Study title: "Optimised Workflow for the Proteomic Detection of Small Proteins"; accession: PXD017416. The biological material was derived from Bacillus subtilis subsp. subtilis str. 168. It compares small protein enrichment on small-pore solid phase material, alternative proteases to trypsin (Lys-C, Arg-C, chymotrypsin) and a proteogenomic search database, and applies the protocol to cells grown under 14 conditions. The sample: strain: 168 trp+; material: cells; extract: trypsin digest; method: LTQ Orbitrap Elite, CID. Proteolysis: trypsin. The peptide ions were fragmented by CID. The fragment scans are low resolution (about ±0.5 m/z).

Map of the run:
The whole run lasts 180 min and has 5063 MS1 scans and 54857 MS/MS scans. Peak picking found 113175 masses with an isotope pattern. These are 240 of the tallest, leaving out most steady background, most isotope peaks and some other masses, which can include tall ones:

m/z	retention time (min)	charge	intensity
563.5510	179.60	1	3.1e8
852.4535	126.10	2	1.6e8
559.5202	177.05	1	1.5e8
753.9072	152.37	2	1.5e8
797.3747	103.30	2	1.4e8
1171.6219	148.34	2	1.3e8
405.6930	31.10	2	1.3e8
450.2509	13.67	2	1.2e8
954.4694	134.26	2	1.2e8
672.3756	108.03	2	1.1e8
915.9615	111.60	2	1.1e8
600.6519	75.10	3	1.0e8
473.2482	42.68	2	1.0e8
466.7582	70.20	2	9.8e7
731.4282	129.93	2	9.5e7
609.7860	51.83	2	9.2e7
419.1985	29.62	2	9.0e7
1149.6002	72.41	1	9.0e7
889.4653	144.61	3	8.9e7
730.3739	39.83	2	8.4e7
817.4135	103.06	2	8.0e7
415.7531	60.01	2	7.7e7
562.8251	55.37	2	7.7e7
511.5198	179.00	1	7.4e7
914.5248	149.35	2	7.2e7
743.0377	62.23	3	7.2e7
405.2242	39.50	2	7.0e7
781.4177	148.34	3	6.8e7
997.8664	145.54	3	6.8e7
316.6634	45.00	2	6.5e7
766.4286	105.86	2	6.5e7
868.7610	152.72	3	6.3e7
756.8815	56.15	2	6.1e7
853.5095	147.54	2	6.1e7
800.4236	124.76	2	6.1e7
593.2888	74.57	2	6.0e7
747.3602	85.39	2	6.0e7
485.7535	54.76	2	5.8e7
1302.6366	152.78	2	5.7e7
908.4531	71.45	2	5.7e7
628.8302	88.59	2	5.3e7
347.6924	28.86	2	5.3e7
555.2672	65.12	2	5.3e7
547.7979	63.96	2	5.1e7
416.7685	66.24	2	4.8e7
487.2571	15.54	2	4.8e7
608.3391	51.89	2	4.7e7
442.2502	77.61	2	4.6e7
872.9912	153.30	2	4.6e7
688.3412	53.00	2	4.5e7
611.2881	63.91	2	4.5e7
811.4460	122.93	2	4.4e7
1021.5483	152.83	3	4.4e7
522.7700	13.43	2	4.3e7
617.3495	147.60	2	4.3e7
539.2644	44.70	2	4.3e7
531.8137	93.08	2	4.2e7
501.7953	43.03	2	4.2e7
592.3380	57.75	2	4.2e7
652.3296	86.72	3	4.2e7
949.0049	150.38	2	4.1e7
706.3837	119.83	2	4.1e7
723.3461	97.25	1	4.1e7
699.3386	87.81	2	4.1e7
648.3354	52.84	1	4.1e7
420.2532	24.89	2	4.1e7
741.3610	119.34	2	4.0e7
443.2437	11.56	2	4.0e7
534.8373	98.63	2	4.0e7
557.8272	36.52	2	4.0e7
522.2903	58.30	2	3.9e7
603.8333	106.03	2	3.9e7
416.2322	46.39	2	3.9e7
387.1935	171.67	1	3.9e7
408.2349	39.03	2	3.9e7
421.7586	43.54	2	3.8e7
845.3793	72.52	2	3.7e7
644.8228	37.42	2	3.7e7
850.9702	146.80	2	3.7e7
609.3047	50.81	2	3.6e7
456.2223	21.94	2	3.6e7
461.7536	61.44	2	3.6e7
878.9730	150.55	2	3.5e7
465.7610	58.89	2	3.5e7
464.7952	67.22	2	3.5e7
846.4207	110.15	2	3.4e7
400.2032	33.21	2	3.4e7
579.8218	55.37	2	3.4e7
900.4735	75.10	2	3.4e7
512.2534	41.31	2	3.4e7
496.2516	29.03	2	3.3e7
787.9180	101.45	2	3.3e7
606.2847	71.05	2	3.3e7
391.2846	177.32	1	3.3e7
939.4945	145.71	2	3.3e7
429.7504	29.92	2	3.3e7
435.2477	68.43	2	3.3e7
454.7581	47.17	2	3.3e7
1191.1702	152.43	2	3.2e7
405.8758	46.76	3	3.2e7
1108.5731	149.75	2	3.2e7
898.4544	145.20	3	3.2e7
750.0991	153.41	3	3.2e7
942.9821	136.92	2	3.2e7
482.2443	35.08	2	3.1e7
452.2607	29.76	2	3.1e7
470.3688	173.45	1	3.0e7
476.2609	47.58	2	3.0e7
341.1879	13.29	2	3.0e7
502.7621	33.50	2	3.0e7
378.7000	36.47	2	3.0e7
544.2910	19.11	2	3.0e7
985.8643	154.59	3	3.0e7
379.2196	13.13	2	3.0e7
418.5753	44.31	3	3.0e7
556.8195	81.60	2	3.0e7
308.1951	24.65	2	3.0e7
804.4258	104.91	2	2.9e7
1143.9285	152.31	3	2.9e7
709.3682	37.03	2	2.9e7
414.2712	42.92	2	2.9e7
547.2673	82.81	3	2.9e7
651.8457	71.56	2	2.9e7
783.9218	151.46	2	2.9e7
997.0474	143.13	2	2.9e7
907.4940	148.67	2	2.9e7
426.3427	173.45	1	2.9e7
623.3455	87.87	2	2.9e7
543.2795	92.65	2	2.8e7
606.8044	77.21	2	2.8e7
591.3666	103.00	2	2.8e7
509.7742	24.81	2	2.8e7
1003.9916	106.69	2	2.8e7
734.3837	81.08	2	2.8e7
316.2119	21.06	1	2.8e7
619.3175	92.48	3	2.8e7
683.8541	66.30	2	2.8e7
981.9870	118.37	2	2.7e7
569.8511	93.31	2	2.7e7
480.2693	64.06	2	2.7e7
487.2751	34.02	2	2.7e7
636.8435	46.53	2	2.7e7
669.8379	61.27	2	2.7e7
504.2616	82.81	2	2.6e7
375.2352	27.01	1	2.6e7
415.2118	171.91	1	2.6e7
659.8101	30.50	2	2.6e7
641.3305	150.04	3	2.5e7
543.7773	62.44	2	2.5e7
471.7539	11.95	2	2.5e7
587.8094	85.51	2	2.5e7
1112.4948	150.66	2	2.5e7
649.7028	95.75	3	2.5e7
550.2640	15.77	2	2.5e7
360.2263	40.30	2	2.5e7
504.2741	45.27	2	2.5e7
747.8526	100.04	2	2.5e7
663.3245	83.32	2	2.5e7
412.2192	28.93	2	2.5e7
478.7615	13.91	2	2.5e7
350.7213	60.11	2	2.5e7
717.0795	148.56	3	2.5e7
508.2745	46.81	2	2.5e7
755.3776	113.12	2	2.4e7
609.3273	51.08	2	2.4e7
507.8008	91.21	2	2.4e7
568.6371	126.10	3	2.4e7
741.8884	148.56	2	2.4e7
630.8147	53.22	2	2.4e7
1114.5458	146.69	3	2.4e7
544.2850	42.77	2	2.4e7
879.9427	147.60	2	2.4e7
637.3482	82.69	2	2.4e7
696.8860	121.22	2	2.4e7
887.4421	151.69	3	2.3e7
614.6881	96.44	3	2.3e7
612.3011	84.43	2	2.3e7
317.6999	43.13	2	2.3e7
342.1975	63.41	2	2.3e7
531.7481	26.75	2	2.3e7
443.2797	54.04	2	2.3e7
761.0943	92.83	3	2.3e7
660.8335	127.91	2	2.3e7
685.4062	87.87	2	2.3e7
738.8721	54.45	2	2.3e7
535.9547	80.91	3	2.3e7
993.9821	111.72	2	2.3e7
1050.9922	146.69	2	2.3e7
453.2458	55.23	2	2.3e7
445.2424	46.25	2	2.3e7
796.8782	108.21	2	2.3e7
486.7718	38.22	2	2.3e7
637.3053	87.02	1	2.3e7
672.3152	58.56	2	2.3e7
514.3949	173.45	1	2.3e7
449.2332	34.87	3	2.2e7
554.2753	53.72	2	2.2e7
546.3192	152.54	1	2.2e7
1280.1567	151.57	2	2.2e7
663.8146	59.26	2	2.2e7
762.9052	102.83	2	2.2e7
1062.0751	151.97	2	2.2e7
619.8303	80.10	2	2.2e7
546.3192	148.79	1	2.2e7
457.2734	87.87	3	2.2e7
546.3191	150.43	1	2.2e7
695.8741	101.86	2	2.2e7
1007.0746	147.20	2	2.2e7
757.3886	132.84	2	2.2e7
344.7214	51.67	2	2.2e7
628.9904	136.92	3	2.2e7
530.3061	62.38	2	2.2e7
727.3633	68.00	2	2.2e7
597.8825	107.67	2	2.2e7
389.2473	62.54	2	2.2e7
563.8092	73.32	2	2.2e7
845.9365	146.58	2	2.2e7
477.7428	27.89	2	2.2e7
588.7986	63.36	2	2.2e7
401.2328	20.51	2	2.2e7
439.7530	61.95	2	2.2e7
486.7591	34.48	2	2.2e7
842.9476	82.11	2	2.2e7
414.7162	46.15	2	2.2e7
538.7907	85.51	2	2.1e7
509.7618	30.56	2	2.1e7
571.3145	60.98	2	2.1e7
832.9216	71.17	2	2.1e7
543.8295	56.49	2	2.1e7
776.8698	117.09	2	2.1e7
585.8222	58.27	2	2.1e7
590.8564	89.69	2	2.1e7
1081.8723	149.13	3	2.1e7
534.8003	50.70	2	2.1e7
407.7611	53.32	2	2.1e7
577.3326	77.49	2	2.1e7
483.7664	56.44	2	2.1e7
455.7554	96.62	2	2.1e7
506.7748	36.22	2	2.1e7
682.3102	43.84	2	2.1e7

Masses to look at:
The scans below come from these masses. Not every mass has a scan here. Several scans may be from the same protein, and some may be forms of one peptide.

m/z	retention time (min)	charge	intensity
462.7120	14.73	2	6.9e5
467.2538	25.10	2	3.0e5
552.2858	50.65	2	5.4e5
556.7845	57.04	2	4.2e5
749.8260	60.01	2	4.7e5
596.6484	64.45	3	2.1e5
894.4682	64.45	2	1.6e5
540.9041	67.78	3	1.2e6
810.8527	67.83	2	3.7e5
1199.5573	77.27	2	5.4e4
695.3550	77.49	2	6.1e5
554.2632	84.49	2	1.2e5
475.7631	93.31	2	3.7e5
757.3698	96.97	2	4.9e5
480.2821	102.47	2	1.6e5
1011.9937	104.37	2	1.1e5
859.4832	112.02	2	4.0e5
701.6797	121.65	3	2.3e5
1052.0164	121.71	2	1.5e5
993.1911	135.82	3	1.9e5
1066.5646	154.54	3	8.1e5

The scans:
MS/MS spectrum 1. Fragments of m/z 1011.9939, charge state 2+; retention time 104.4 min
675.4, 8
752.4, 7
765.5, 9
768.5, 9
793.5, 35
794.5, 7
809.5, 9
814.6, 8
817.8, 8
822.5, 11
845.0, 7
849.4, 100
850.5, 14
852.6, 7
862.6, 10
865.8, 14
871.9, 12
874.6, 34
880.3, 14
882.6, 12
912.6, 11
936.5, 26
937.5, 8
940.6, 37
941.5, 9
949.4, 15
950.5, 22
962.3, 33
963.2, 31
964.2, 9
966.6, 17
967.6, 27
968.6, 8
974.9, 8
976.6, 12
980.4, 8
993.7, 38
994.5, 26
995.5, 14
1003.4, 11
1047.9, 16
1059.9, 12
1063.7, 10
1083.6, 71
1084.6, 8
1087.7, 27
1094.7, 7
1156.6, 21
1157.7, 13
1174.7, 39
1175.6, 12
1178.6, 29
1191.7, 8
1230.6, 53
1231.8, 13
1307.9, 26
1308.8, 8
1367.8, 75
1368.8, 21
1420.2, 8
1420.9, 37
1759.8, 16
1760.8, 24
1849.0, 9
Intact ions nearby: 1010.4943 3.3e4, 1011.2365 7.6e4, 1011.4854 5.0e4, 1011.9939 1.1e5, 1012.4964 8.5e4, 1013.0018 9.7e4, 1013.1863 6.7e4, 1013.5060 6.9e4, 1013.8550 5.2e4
Hits:
1. GLSVEAVHFFSPPYTSER [fairly high, 90%]
Protein: Probable tRNA sulfurtransferase (thiI, O34595)
Explained peaks: 752.4 (y_6), 849.4 (y_7 +P), 936.5 (y_8 +S), 1083.6 (y_9 +F), 1230.6 (y_10 +F), 1367.8 (y_11 +H), 793.5 (b_8), 940.6 (b_9 +F), 1087.7 (b_10 +F), 1174.7 (b_11 +S), 1368.8 (b_13 +PP), 1849.0 (b_17), 874.6 (y_15-H2O++), 1156.6 (b_11-H2O), 765.5 (a_8), 1003.4 (precursor-H2O++), 794.5 (b_8 isotope), 850.5 (y_7 isotope), 937.5 (y_8 isotope), 941.5 (b_9 isotope), 1084.6 (y_9 isotope), 1157.7 (b_11-H2O isotope), 1175.6 (b_11 isotope), 1231.8 (y_10 isotope)

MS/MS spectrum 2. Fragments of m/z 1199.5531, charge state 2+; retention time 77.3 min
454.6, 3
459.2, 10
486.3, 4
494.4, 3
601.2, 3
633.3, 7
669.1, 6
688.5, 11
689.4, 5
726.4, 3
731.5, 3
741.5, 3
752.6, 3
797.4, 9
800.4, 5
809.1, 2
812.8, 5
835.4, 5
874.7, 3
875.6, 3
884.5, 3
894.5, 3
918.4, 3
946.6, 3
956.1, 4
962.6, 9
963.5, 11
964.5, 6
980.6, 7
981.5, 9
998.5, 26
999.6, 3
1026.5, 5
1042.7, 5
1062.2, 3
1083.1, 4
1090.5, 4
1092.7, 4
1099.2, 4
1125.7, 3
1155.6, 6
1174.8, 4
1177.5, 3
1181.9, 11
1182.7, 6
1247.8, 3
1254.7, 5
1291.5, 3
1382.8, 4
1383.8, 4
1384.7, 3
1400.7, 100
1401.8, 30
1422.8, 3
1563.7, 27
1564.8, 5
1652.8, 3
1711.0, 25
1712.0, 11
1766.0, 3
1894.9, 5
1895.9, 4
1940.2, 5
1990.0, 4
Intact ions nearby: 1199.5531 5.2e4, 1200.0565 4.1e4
Hits:
1. SNKENDFYPVNQSEIEEVEK [high, 99%]
Protein: Immunity protein YxxD (yxxD, P40737)
Explained peaks: 633.3 (y_5), 875.6 (y_7 +EI), 962.6 (y_8 +S), 1090.5 (y_9 +Q), 1400.7 (y_12 +PVN), 1563.7 (y_13 +Y), 1711.0 (y_14 +F), 1099.2 (y_18++), 459.2 (b_4), 688.5 (b_6 +ND), 835.4 (b_7 +F), 998.5 (b_8 +Y), 1652.8 (b_14), 1766.0 (b_15 +I), 1894.9 (b_16 +E), 486.3 (y_4-H2O), 1382.8 (y_12-H2O), 980.6 (b_8-H2O), 981.5 (b_8-NH3), 1177.5 (b_10-NH3), 1291.5 (b_11-NH3), 689.4 (b_6 isotope), 999.6 (b_8 isotope), 1401.8 (y_12 isotope), 1564.8 (y_13 isotope), 1712.0 (y_14 isotope), 1895.9 (b_16 isotope)

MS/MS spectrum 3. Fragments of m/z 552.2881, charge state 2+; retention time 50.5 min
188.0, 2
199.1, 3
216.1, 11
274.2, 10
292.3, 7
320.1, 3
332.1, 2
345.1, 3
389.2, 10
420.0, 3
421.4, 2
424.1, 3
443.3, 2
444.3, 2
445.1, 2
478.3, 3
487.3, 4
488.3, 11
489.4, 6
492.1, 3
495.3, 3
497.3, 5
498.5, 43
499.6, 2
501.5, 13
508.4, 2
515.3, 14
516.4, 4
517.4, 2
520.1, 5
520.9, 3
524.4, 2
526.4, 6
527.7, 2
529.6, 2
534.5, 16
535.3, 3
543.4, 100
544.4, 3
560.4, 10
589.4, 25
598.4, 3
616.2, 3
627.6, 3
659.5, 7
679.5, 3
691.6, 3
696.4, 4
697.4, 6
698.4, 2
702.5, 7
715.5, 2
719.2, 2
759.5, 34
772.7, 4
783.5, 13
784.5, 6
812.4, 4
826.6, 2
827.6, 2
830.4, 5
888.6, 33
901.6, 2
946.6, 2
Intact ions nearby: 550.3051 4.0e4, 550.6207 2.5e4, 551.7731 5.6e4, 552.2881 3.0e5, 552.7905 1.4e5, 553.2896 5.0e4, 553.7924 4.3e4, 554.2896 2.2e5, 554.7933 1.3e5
Hits:
1. NTEGLTVDVR [high, 99%]
Protein: Probable tRNA sulfurtransferase (thiI, O34595)
Explained peaks: 274.2 (y_2 +VR), 389.2 (y_3 +D), 488.3 (y_4 +V), 589.4 (y_5 +T), 702.5 (y_6 +L), 759.5 (y_7 +G), 888.6 (y_8 +E), 216.1 (b_2 +NT), 345.1 (b_3 +E), 515.3 (b_5 +GL), 715.5 (b_7 +TV), 830.4 (b_8 +D), 199.1 (b_2-NH3), 497.3 (b_5-H2O), 697.4 (b_7-H2O), 812.4 (b_8-H2O), 188.0 (a_2), 487.3 (a_5), 543.4 (precursor-H2O++), 516.4 (b_5 isotope)

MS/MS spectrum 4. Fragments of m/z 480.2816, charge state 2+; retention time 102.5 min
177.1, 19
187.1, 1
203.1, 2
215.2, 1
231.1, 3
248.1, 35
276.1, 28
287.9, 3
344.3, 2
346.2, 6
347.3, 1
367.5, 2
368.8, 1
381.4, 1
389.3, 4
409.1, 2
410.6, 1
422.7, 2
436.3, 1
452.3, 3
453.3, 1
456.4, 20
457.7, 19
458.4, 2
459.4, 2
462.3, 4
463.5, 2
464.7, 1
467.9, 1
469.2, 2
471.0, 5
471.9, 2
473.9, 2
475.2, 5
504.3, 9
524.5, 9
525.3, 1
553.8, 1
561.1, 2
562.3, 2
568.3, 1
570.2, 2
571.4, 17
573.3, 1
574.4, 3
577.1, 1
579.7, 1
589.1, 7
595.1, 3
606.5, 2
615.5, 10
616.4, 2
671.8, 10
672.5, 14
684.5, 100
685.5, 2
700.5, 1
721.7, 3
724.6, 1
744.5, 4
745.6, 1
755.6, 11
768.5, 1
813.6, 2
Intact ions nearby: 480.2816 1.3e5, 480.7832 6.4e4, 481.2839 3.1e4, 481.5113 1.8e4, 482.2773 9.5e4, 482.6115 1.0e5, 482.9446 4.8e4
Hits:
1. (+57.02)-FALDPVLK [fairly high, 85%]
Protein: Menaquinol:cytochrome c reductase iron-sulfur subunit (qcrA, P46911)
Explained peaks: 456.4 (y_4), 571.4 (y_5 +D), 684.5 (y_6 +L), 755.6 (y_7 +A), 276.1 (b_2 +(+57.02)-FA), 389.3 (b_3 +L), 504.3 (b_4 +D), 813.6 (b_7 +PVL), 177.1 (a_1), 248.1 (a_2), 672.5 (a_6), 685.5 (y_6 isotope)

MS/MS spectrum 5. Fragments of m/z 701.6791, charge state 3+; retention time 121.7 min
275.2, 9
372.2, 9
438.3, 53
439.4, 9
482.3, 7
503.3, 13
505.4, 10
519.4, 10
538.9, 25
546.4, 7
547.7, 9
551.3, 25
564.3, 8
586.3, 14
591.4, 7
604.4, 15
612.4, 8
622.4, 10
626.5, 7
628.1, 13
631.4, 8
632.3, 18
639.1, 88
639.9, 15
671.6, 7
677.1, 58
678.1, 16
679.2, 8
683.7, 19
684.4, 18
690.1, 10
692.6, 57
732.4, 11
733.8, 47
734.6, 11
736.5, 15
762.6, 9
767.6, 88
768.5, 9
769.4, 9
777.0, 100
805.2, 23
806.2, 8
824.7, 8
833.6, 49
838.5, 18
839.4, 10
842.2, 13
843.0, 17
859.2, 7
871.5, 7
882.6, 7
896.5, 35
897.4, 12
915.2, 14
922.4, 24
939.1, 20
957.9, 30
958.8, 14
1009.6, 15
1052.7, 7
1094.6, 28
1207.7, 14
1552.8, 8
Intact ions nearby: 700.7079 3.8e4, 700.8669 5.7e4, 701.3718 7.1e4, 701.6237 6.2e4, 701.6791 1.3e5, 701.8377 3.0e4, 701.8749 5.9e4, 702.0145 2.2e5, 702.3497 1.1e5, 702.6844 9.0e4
Hits:
1. ILC(+57.02)GYSDITALC(+57.02)NAIYQK [high, 99%]
Protein: Putative carboxypeptidase YocD (yocD, O35046)
Explained peaks: 275.2 (y_2 +QK), 438.3 (y_3 +Y), 551.3 (y_4 +I), 622.4 (y_5 +A), 736.5 (y_6 +N), 896.5 (y_7 +C(+57.02)), 1009.6 (y_8 +L), 505.4 (y_8++), 591.4 (y_10++ +TA), 859.2 (y_15++), 939.1 (y_16++ +C(+57.02)), 922.4 (b_8), 1094.6 (b_10 +TA), 547.7 (b_10++), 1207.7 (b_11 +L), 684.4 (b_12++ +C(+57.02)), 1552.8 (b_14 +NA), 777.0 (b_14++), 833.6 (b_15++ +I), 915.2 (b_16++ +Y), 639.1 (y_11-H2O++), 503.3 (b_9-H2O++), 538.9 (b_10-H2O++), 732.4 (b_13-H2O++), 604.4 (b_11++ or y_5-H2O), 439.4 (y_3 isotope), 897.4 (y_7 isotope)

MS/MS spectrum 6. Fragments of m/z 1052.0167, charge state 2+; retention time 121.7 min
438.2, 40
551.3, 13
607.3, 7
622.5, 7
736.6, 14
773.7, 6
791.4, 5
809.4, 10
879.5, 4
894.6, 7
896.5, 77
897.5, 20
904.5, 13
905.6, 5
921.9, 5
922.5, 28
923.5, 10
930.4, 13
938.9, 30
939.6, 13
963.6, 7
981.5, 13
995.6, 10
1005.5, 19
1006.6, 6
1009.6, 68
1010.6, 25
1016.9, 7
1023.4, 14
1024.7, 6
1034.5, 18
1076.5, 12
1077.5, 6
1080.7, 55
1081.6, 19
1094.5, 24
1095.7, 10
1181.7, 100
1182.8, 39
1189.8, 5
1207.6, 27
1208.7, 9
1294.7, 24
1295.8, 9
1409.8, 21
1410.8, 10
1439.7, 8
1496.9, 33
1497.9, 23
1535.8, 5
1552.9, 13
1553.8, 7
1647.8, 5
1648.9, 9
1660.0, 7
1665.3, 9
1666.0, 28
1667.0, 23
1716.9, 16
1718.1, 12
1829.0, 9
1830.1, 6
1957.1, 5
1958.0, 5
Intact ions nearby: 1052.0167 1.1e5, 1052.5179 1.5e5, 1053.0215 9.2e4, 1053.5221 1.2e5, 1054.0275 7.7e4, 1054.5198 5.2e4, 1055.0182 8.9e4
Same neutral mass as scan 5, at another charge and at about the same time. The peaks in common include scan 5's b_14, y_3, y_4, y_5, y_6, y_7, y_8 and y_16++.
Hits:
1. ILC(+57.02)GYSDITALC(+57.02)NAIYQK [high, 99%]
Protein: Putative carboxypeptidase YocD (yocD, O35046)
Explained peaks: 438.2 (y_3 +YQK), 551.3 (y_4 +I), 622.5 (y_5 +A), 736.6 (y_6 +N), 896.5 (y_7 +C(+57.02)), 1009.6 (y_8 +L), 1080.7 (y_9 +A), 1181.7 (y_10 +T), 1294.7 (y_11 +I), 1409.8 (y_12 +D), 1496.9 (y_13 +S), 1660.0 (y_14 +Y), 1716.9 (y_15 +G), 938.9 (y_16++ +C(+57.02)), 607.3 (b_5), 809.4 (b_7 +SD), 922.5 (b_8 +I), 1023.4 (b_9 +T), 1094.5 (b_10 +A), 1207.6 (b_11 +L), 1552.9 (b_14 +C(+57.02)NA), 1666.0 (b_15 +I), 1829.0 (b_16 +Y), 1957.1 (b_17 +Q), 879.5 (y_7-NH3), 791.4 (b_7-H2O), 904.5 (b_8-H2O), 1005.5 (b_9-H2O), 1076.5 (b_10-H2O), 1189.8 (b_11-H2O), 1535.8 (b_14-NH3), 1647.8 (b_15-H2O), 1648.9 (b_15-NH3), 894.6 (a_8), 995.6 (y_17++ or a_9), 897.5 (y_7 isotope), 905.6 (b_8-H2O isotope), 923.5 (b_8 isotope), 1006.6 (b_9-H2O isotope), 1010.6 (y_8 isotope), 1077.5 (b_10-H2O isotope), 1081.6 (y_9 isotope), 1095.7 (b_10 isotope), 1182.8 (y_10 isotope), 1208.7 (b_11 isotope), 1295.8 (y_11 isotope), 1410.8 (y_12 isotope), 1497.9 (y_13 isotope), 1553.8 (b_14 isotope), 1667.0 (b_15 isotope), 1718.1 (y_15 isotope), 1830.1 (b_16 isotope), 1958.0 (b_17 isotope)

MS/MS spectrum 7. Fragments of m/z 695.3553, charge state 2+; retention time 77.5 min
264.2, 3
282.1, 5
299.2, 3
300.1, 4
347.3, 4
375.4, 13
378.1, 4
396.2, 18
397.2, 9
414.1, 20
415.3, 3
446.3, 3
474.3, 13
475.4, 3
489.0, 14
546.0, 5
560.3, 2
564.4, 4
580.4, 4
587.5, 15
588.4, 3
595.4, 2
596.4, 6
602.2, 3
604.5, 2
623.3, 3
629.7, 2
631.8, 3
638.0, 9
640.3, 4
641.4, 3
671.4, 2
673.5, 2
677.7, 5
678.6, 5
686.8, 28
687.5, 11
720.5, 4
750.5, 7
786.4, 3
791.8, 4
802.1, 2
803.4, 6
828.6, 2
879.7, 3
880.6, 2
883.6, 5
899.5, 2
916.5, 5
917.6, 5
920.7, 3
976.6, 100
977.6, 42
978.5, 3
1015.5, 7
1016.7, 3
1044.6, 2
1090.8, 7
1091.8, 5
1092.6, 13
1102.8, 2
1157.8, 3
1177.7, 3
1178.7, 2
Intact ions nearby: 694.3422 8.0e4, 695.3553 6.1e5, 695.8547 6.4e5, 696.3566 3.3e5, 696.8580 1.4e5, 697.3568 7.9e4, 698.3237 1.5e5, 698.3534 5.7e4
Hits:
1. DPSNPEYIVTVR [high, 99%]
Protein: Transcriptional regulatory protein YvrH (yvrH, P94504)
Explained peaks: 375.4 (y_3 +TVR), 474.3 (y_4 +V), 587.5 (y_5 +I), 750.5 (y_6 +Y), 879.7 (y_7 +E), 976.6 (y_8 +P), 489.0 (y_8++), 1090.8 (y_9 +N), 546.0 (y_9++), 1177.7 (y_10 +S), 638.0 (y_11++ +P), 300.1 (b_3 +DPS), 414.1 (b_4 +N), 640.3 (b_6 +PE), 803.4 (b_7 +Y), 916.5 (b_8 +I), 1015.5 (b_9 +V), 282.1 (b_3-H2O), 396.2 (b_4-H2O), 623.3 (b_6-NH3), 786.4 (b_7-NH3), 899.5 (b_8-NH3), 415.3 (b_4 isotope), 475.4 (y_4 isotope), 588.4 (y_5 isotope), 977.6 (y_8 isotope), 1016.7 (b_9 isotope), 1091.8 (y_9 isotope), 1178.7 (y_10 isotope)

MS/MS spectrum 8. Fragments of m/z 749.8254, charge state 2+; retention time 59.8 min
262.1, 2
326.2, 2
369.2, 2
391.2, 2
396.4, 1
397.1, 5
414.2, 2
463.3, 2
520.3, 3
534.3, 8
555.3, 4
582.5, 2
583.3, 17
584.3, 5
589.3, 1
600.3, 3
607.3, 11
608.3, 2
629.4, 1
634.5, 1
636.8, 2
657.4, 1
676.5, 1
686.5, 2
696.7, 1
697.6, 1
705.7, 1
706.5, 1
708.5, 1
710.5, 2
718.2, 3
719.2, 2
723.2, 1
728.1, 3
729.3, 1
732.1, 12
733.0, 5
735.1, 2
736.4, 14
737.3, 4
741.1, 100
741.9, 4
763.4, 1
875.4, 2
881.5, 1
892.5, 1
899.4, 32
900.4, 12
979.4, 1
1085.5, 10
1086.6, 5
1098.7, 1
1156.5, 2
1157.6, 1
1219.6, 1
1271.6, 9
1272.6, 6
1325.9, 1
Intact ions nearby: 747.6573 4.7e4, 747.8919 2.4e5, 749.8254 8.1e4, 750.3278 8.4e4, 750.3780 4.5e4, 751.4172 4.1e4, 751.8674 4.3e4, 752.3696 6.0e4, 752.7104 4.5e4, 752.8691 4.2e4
Hits:
1. QVDAWYESEESR [high, 99%]
Protein: Menaquinol:cytochrome c reductase iron-sulfur subunit (qcrA, P46911)
Explained peaks: 262.1 (y_2 +SR), 391.2 (y_3 +E), 520.3 (y_4 +E), 607.3 (y_5 +S), 736.4 (y_6 +E), 899.4 (y_7 +Y), 1085.5 (y_8 +W), 1156.5 (y_9 +A), 1271.6 (y_10 +D), 600.3 (b_5), 763.4 (b_6 +Y), 892.5 (b_7 +E), 718.2 (y_6-H2O), 534.3 (y_8-H2O++), 326.2 (b_3-NH3), 397.1 (b_4-NH3), 583.3 (b_5-NH3), 741.1 (precursor-H2O++), 584.3 (b_5-NH3 isotope), 608.3 (y_5 isotope), 737.3 (y_6 isotope), 900.4 (y_7 isotope), 1086.6 (y_8 isotope), 1157.6 (y_9 isotope), 1272.6 (y_10 isotope)

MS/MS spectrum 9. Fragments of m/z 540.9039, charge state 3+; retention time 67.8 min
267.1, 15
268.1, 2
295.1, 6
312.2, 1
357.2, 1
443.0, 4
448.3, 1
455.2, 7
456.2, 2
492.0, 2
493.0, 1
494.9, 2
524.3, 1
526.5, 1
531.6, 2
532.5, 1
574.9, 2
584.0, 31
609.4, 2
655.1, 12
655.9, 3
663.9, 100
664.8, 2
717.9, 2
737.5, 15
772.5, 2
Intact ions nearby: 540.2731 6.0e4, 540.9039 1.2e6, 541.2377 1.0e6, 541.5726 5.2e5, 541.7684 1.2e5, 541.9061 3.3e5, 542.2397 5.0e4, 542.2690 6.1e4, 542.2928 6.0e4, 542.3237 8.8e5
Hits:
1. FFC(+57.02)PC(+57.02)HYGLYEK [fairly high, 90%]
Protein: Menaquinol:cytochrome c reductase iron-sulfur subunit (qcrA, P46911)
Explained peaks: 584.0 (y_9++), 663.9 (y_10++ +C(+57.02)), 443.0 (y_10+++), 737.5 (y_11++ +F), 492.0 (y_11+++), 295.1 (b_2 +FF), 455.2 (b_3 +C(+57.02)), 655.1 (y_10-H2O++), 267.1 (a_2), 456.2 (b_3 isotope)

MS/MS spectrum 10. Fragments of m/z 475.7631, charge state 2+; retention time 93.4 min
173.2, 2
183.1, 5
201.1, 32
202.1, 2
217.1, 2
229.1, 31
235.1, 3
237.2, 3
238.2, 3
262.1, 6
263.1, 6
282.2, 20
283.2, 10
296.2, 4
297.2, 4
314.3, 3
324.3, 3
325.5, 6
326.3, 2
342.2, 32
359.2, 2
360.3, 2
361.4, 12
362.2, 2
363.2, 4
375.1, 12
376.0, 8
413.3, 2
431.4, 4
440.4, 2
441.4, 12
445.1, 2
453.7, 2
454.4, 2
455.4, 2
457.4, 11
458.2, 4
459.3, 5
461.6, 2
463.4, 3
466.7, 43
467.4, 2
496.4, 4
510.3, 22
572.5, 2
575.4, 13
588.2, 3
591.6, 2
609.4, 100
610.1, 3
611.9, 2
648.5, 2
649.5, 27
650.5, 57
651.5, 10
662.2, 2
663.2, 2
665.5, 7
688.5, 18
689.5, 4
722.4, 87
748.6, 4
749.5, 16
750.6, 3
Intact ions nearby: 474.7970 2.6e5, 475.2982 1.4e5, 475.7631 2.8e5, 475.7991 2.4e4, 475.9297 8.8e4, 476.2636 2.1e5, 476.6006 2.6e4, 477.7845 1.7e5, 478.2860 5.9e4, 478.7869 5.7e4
Hits:
1. DLIVFTDK [high, 99%]
Protein: Uncharacterized protein YjqA (yjqA, O34593)
Explained peaks: 262.1 (y_2 +DK), 363.2 (y_3 +T), 510.3 (y_4 +F), 609.4 (y_5 +V), 722.4 (y_6 +I), 229.1 (b_2 +DL), 342.2 (b_3 +I), 441.4 (b_4 +V), 324.3 (b_3-H2O), 201.1 (a_2), 314.3 (a_3), 466.7 (precursor-H2O++)

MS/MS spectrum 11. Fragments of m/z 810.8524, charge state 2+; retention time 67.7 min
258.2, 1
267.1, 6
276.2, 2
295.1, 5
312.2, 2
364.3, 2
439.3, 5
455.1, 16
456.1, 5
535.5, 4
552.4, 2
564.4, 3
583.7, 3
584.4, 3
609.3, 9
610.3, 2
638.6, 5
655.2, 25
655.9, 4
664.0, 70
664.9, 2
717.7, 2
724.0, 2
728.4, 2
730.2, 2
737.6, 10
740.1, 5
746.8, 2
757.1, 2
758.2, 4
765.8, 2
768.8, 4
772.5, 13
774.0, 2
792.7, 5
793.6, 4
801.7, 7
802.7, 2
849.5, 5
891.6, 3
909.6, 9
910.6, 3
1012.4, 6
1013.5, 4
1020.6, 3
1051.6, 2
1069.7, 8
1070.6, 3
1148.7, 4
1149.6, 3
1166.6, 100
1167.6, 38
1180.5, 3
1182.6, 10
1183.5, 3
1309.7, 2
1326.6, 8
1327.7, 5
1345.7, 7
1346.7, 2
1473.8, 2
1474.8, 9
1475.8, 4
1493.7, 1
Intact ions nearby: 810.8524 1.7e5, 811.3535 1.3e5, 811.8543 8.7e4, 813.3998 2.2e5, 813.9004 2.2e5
The same neutral mass as scan 9, at another charge and at about the same time. Recurring here: scan 9's b_2, b_3, y_10++ and y_11++.
Hits:
1. FFC(+57.02)PC(+57.02)HYGLYEK [high, 99%]
Protein: Menaquinol:cytochrome c reductase iron-sulfur subunit (qcrA, P46911)
Explained peaks: 276.2 (y_2 +EK), 439.3 (y_3 +Y), 609.3 (y_5 +GL), 772.5 (y_6 +Y), 909.6 (y_7 +H), 1069.7 (y_8 +C(+57.02)), 1166.6 (y_9 +P), 1326.6 (y_10 +C(+57.02)), 664.0 (y_10++), 737.6 (y_11++ +F), 295.1 (b_2 +FF), 455.1 (b_3 +C(+57.02)), 849.5 (b_6 +PC(+57.02)H), 1012.4 (b_7 +Y), 1182.6 (b_9 +GL), 1345.7 (b_10 +Y), 1474.8 (b_11 +E), 891.6 (y_7-H2O), 1148.7 (y_9-H2O), 1309.7 (y_10-NH3), 655.2 (y_10-H2O++), 267.1 (a_2), 456.1 (b_3 isotope), 610.3 (y_5 isotope), 910.6 (y_7 isotope), 1013.5 (b_7 isotope), 1070.6 (y_8 isotope), 1167.6 (y_9 isotope), 1183.5 (b_9 isotope), 1346.7 (b_10 isotope), 1475.8 (b_11 isotope)

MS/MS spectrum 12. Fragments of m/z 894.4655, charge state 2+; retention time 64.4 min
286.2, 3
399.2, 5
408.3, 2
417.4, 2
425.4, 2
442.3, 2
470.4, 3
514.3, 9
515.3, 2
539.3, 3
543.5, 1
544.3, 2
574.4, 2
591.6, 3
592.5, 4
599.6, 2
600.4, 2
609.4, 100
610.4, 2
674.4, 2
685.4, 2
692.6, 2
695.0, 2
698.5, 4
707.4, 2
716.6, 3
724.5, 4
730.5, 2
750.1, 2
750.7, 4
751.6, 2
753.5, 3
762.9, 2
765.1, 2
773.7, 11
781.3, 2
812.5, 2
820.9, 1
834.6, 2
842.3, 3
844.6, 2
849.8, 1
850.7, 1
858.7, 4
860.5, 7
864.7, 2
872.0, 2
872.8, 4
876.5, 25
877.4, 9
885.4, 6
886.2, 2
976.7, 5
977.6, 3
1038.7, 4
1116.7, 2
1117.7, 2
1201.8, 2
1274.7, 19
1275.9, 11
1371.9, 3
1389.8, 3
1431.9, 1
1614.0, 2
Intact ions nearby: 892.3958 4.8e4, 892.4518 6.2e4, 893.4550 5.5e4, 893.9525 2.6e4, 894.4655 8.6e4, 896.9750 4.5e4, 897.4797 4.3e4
Compared with scan 7, this peptide measures about 398.22 Da heavier. Recurring here: that scan's y_6 and y_8. Moved by the same mass: scan 7's b_3 to 698.5 (b_6 here), b_4 to 812.5 (b_7 here), b_6 to 1038.7 (b_9 here), b_7 to 1201.8 (b_10 here).
Hits:
1. IERDPSNPEYIVTVR [high, 99%]
Protein: Transcriptional regulatory protein YvrH (yvrH, P94504)
Explained peaks: 750.7 (y_6), 976.7 (y_8 +PE), 1274.7 (y_11 +PSN), 1389.8 (y_12 +D), 773.7 (y_13++ +R), 399.2 (b_3 +IER), 514.3 (b_4 +D), 698.5 (b_6 +PS), 812.5 (b_7 +N), 1038.7 (b_9 +PE), 1201.8 (b_10 +Y), 1614.0 (b_14), 1371.9 (y_12-H2O), 515.3 (b_4 isotope), 751.6 (y_6 isotope), 977.6 (y_8 isotope), 1275.9 (y_11 isotope)

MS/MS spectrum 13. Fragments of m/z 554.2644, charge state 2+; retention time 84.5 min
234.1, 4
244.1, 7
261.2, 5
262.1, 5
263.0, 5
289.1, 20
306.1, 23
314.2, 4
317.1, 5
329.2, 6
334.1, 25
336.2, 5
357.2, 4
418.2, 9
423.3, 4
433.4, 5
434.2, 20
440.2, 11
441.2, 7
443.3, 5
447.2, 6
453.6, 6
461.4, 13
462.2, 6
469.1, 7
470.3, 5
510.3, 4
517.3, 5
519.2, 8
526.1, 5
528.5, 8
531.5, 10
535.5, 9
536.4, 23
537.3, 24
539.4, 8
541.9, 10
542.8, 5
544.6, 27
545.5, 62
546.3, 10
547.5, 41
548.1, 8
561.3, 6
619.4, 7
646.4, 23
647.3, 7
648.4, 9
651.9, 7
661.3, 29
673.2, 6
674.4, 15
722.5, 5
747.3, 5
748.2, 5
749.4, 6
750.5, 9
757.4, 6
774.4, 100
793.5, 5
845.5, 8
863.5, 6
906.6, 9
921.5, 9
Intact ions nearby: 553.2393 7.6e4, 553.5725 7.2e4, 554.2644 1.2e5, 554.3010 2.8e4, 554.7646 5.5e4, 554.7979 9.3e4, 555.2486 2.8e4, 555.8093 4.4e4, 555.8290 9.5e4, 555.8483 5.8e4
Hits:
1. WFLDQENR [high, 99%]
Protein: Putative carboxypeptidase YocD (yocD, O35046)
Explained peaks: 289.1 (y_2 +NR), 418.2 (y_3 +E), 546.3 (y_4 +Q), 661.3 (y_5 +D), 774.4 (y_6 +L), 921.5 (y_7 +F), 461.4 (y_7++), 334.1 (b_2 +WF), 447.2 (b_3 +L), 757.4 (y_6-NH3), 673.2 (b_5-NH3), 306.1 (a_2), 545.5 (precursor-H2O++)

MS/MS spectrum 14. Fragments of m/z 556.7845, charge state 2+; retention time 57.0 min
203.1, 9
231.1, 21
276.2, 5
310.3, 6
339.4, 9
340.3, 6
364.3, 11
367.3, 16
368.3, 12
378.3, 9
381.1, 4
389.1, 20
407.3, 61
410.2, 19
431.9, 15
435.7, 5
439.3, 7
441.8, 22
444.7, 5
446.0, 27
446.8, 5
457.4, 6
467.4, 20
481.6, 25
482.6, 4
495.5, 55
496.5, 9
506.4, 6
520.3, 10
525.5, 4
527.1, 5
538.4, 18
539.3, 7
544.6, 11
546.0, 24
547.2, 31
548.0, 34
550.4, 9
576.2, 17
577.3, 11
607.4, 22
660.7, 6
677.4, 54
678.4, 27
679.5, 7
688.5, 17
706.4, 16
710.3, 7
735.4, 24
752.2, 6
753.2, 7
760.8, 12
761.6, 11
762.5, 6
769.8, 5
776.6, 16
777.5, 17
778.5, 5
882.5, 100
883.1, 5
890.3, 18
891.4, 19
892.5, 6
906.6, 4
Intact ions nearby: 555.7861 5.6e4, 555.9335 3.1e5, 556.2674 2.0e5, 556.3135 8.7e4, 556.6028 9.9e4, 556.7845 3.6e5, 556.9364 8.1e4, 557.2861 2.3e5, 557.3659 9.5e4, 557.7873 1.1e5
Hits:
1. TEFQSIPYK [high, 99%]
Protein: Uncharacterized protein YjqA (yjqA, O34593)
Explained peaks: 310.3 (y_2 +YK), 407.3 (y_3 +P), 520.3 (y_4 +I), 607.4 (y_5 +S), 735.4 (y_6 +Q), 882.5 (y_7 +F), 441.8 (y_7++), 231.1 (b_2 +TE), 378.3 (b_3 +F), 706.4 (b_6 +QSI), 576.2 (b_5-NH3), 203.1 (a_2), 548.0 (precursor-H2O++)

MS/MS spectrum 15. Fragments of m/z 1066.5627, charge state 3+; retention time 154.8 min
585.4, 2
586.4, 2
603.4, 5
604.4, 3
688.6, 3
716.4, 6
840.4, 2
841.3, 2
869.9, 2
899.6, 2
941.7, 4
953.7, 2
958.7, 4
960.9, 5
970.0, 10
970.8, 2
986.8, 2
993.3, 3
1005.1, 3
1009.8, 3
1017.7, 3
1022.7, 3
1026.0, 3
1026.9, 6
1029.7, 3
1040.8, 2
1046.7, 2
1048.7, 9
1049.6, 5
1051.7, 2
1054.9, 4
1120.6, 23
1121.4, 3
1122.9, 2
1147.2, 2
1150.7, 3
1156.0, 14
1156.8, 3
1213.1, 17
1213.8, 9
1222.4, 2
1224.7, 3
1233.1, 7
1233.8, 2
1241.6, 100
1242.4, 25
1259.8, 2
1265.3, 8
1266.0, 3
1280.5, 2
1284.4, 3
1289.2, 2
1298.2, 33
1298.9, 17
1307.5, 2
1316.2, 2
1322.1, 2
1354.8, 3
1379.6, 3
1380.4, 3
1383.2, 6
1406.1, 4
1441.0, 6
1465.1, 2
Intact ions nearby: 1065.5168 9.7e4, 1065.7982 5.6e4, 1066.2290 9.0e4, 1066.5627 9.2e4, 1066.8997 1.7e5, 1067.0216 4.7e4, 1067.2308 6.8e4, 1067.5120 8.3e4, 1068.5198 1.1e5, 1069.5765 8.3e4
Hits:
1. GFIDGLLGNASTLSTAAVQ(+0.98)EELAHILLEGEK [medium, 80%]
2. GFIDGLLGN(+0.98)ASTLSTAAVQEELAHILLEGEK [very low, 10%]
The peaks do not settle the modification site.
Protein: Uncharacterized protein YjqA (yjqA, O34593)
Explained peaks under the best match: 970.0 (y_18++), 1026.9 (y_19++ +L), 1120.6 (y_21++ +ST), 1156.0 (y_22++ +A), 1213.1 (y_23++ +N), 1241.6 (y_24++ +G), 1298.2 (y_25++ +L), 1354.8 (y_26++ +L), 1383.2 (y_27++ +G), 1441.0 (y_28++ +D), 603.4 (b_6), 716.4 (b_7 +L), 1259.8 (b_13)

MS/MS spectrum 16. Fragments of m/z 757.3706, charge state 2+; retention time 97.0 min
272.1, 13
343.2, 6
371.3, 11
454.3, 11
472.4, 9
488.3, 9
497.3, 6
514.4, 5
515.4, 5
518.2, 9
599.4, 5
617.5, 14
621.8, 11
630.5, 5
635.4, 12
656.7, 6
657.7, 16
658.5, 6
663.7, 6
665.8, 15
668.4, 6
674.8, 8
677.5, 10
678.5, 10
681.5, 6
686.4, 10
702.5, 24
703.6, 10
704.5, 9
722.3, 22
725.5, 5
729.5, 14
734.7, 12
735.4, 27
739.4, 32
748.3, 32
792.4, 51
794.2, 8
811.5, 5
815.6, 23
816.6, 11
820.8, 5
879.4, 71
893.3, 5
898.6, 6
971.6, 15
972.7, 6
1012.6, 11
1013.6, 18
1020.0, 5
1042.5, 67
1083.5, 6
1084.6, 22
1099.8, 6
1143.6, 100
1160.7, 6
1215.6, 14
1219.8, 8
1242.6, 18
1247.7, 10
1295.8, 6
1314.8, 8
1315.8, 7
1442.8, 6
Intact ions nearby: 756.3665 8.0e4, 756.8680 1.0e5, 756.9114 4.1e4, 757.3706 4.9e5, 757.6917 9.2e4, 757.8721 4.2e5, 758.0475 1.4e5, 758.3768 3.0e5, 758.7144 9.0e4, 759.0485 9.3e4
Hits:
1. TGLVTYSGPHFSTF [high, 99%]
Protein: Putative carboxypeptidase YocD (yocD, O35046)
Explained peaks: 735.4 (y_6), 792.4 (y_7 +G), 879.4 (y_8 +S), 1042.5 (y_9 +Y), 1143.6 (y_10 +T), 1242.6 (y_11 +V), 621.8 (y_11++), 272.1 (b_3 +TGL), 371.3 (b_4 +V), 472.4 (b_5 +T), 635.4 (b_6 +Y), 1013.6 (b_10), 1160.7 (b_11 +F), 1247.7 (b_12 +S), 674.8 (b_13++ +T), 454.3 (b_5-H2O), 617.5 (b_6-H2O), 343.2 (a_4), 748.3 (precursor-H2O++)

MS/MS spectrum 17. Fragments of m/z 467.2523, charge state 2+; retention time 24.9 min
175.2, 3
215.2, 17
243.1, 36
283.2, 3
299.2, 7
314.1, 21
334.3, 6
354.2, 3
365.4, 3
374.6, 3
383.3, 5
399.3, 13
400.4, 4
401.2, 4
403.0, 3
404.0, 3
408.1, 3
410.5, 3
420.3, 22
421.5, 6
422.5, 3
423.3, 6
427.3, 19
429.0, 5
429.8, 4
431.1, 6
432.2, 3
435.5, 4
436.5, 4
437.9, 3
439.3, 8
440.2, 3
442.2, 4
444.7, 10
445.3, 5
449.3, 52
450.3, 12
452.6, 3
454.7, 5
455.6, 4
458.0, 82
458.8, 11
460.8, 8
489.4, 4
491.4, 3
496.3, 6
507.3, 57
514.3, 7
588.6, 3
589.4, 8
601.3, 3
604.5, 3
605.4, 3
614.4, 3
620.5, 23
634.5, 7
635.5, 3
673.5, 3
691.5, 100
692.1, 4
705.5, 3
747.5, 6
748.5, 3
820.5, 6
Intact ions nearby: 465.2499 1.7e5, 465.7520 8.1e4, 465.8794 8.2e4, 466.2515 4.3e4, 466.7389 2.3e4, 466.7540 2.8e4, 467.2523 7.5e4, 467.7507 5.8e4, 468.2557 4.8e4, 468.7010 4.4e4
Hits:
1. IEAISGTSR [high, 99%]
Protein: Putative carboxypeptidase YocD (yocD, O35046)
Explained peaks: 175.2 (y_1 +R), 420.3 (y_4 +GTS), 507.3 (y_5 +S), 620.5 (y_6 +I), 691.5 (y_7 +A), 820.5 (y_8 +E), 243.1 (b_2 +IE), 314.1 (b_3 +A), 427.3 (b_4 +I), 514.3 (b_5 +S), 489.4 (y_5-H2O), 673.5 (y_7-H2O), 496.3 (b_5-H2O), 215.2 (a_2), 399.3 (a_4), 458.0 (precursor-H2O++)

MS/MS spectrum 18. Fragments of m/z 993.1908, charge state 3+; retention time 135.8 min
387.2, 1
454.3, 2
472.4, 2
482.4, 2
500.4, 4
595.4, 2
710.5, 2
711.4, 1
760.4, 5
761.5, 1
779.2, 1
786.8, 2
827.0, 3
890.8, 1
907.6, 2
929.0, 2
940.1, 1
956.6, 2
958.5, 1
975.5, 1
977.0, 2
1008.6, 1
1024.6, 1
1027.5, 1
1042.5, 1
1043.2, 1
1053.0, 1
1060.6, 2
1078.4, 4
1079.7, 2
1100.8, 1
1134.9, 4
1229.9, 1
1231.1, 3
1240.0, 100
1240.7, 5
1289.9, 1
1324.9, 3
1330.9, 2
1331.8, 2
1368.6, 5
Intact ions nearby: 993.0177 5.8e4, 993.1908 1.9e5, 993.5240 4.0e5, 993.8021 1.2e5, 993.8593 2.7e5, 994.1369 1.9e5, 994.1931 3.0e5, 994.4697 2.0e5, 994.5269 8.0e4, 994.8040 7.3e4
Hits:
1. ELSGIPIIANINAGHTSPIATFPIGGTC(+57.02)R [fairly high, 90%]
Protein: Putative carboxypeptidase YocD (yocD, O35046)
Explained peaks: 760.4 (y_7), 929.0 (y_18++), 1078.4 (y_21++ +ANI), 1134.9 (y_22++ +I), 1240.0 (y_24++ +PI), 1324.9 (y_26++ +GI), 1368.6 (y_27++ +S), 500.4 (b_5), 710.5 (b_7 +PI), 472.4 (a_5), 711.4 (b_7 isotope), 761.5 (y_7 isotope)

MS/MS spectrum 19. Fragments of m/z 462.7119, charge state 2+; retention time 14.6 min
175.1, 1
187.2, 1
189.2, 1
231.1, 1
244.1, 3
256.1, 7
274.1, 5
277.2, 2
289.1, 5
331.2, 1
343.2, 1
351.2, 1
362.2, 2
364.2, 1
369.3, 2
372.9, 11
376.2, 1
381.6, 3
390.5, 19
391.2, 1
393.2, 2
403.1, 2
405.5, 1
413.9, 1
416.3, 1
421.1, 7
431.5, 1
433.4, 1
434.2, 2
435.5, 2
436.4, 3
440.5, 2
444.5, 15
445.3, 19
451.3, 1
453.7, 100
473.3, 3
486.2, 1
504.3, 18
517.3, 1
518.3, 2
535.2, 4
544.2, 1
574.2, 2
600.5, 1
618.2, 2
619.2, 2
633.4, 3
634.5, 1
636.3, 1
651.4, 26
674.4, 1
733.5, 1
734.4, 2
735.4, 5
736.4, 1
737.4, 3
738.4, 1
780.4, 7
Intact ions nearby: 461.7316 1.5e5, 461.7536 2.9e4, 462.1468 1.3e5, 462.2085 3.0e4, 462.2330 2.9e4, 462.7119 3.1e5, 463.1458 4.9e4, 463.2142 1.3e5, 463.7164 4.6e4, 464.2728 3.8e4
Hits:
1. GSEFNTNR [high, 99%]
Protein: Immunity protein YxxD (yxxD, P40737)
Explained peaks: 289.1 (y_2 +NR), 504.3 (y_4 +NT), 651.4 (y_5 +F), 780.4 (y_6 +E), 434.2 (y_7++ +S), 274.1 (b_3 +GSE), 421.1 (b_4 +F), 535.2 (b_5 +N), 633.4 (y_5-H2O), 256.1 (b_3-H2O), 403.1 (b_4-H2O), 618.2 (b_6-H2O), 393.2 (a_4), 390.5 (y_6++ or y_3), 453.7 (precursor-H2O++), 634.5 (y_5-H2O isotope)

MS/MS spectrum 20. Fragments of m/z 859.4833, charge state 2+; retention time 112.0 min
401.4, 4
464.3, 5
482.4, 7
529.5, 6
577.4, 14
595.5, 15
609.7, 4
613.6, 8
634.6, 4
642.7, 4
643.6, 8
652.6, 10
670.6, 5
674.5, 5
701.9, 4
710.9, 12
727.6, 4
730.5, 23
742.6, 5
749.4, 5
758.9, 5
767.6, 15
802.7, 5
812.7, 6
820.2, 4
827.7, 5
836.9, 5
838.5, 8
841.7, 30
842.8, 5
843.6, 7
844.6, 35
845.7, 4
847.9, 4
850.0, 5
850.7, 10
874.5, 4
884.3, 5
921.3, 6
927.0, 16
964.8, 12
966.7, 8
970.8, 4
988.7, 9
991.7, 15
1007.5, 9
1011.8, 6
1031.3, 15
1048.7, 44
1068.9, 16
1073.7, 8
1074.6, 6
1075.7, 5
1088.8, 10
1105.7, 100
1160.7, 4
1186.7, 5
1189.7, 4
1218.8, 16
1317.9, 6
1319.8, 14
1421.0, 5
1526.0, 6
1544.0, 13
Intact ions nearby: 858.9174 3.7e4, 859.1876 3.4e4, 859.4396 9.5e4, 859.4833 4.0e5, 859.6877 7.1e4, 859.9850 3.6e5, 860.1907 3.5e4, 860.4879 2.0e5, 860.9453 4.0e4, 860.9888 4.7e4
Hits:
1. AILTTLGGFNSNQLLR [high, 99%]
Protein: Putative carboxypeptidase YocD (yocD, O35046)
Explained peaks: 401.4 (y_3 +LLR), 529.5 (y_4 +Q), 643.6 (y_5 +N), 730.5 (y_6 +S), 844.6 (y_7 +N), 991.7 (y_8 +F), 1048.7 (y_9 +G), 1105.7 (y_10 +G), 1218.8 (y_11 +L), 1319.8 (y_12 +T), 1421.0 (y_13 +T), 710.9 (y_13++), 767.6 (y_14++ +L), 613.6 (b_6), 670.6 (b_7 +G), 727.6 (b_8 +G), 874.5 (b_9 +F), 988.7 (b_10 +N), 1075.7 (b_11 +S), 1189.7 (b_12 +N), 1317.9 (b_13 +Q), 1544.0 (b_15 +LL), 827.7 (y_7-NH3), 1088.8 (y_10-NH3), 482.4 (b_5-H2O), 595.5 (b_6-H2O), 652.6 (b_7-H2O), 970.8 (b_10-H2O), 1526.0 (b_15-H2O), 642.7 (a_7), 850.7 (precursor-H2O++), 845.7 (y_7 isotope)

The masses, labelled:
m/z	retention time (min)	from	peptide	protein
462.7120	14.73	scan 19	GSEFNTNR	yxxD
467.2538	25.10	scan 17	IEAISGTSR	yocD
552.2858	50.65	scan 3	NTEGLTVDVR	thiI
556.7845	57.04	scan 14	TEFQSIPYK	yjqA
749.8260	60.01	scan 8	QVDAWYESEESR	qcrA
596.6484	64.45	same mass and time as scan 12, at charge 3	IERDPSNPEYIVTVR	yvrH
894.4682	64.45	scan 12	IERDPSNPEYIVTVR	yvrH
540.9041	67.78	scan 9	FFC(+57.02)PC(+57.02)HYGLYEK	qcrA
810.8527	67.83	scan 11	FFC(+57.02)PC(+57.02)HYGLYEK	qcrA
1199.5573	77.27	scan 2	SNKENDFYPVNQSEIEEVEK	yxxD
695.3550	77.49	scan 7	DPSNPEYIVTVR	yvrH
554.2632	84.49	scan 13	WFLDQENR	yocD
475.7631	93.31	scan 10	DLIVFTDK	yjqA
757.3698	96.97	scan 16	TGLVTYSGPHFSTF	yocD
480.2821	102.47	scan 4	(+57.02)-FALDPVLK	qcrA
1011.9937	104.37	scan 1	GLSVEAVHFFSPPYTSER	thiI
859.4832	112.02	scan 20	AILTTLGGFNSNQLLR	yocD
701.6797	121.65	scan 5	ILC(+57.02)GYSDITALC(+57.02)NAIYQK	yocD
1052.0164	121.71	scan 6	ILC(+57.02)GYSDITALC(+57.02)NAIYQK	yocD
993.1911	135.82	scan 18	ELSGIPIIANINAGHTSPIATFPIGGTC(+57.02)R	yocD
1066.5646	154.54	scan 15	GFIDGLLGNASTLSTAAVQ(+0.98)EELAHILLEGEK (site uncertain)	yjqA

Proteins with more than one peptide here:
- Scans 1 and 3: 2 peptides of Probable tRNA sulfurtransferase (thiI, O34595). These scans cover residues 135-144 and 201-218 of its 401 residues.
- Scans 2 and 19: 2 peptides of Immunity protein YxxD (yxxD, P40737). These scans cover residues 8-27 and 51-58 of its 147 residues.
- Scans 4, 8, 9 and 11: 3 peptides of Menaquinol:cytochrome c reductase iron-sulfur subunit (qcrA, P46911). These scans cover residues 35-42, 71-82 and 119-130 of its 167 residues.
- Scans 5, 6, 13, 16, 17, 18 and 20: 6 peptides of Putative carboxypeptidase YocD (yocD, O35046). These scans cover residues 78-93, 106-137, 173-180 and 282-319 of its 325 residues.
- Scans 7 and 12: 2 peptides of Transcriptional regulatory protein YvrH (yvrH, P94504). These scans cover residues 208-222 of its 237 residues.
- Scans 10, 14 and 15: 3 peptides of Uncharacterized protein YjqA (yjqA, O34593). These scans cover residues 2-32, 42-49 and 64-72 of its 125 residues.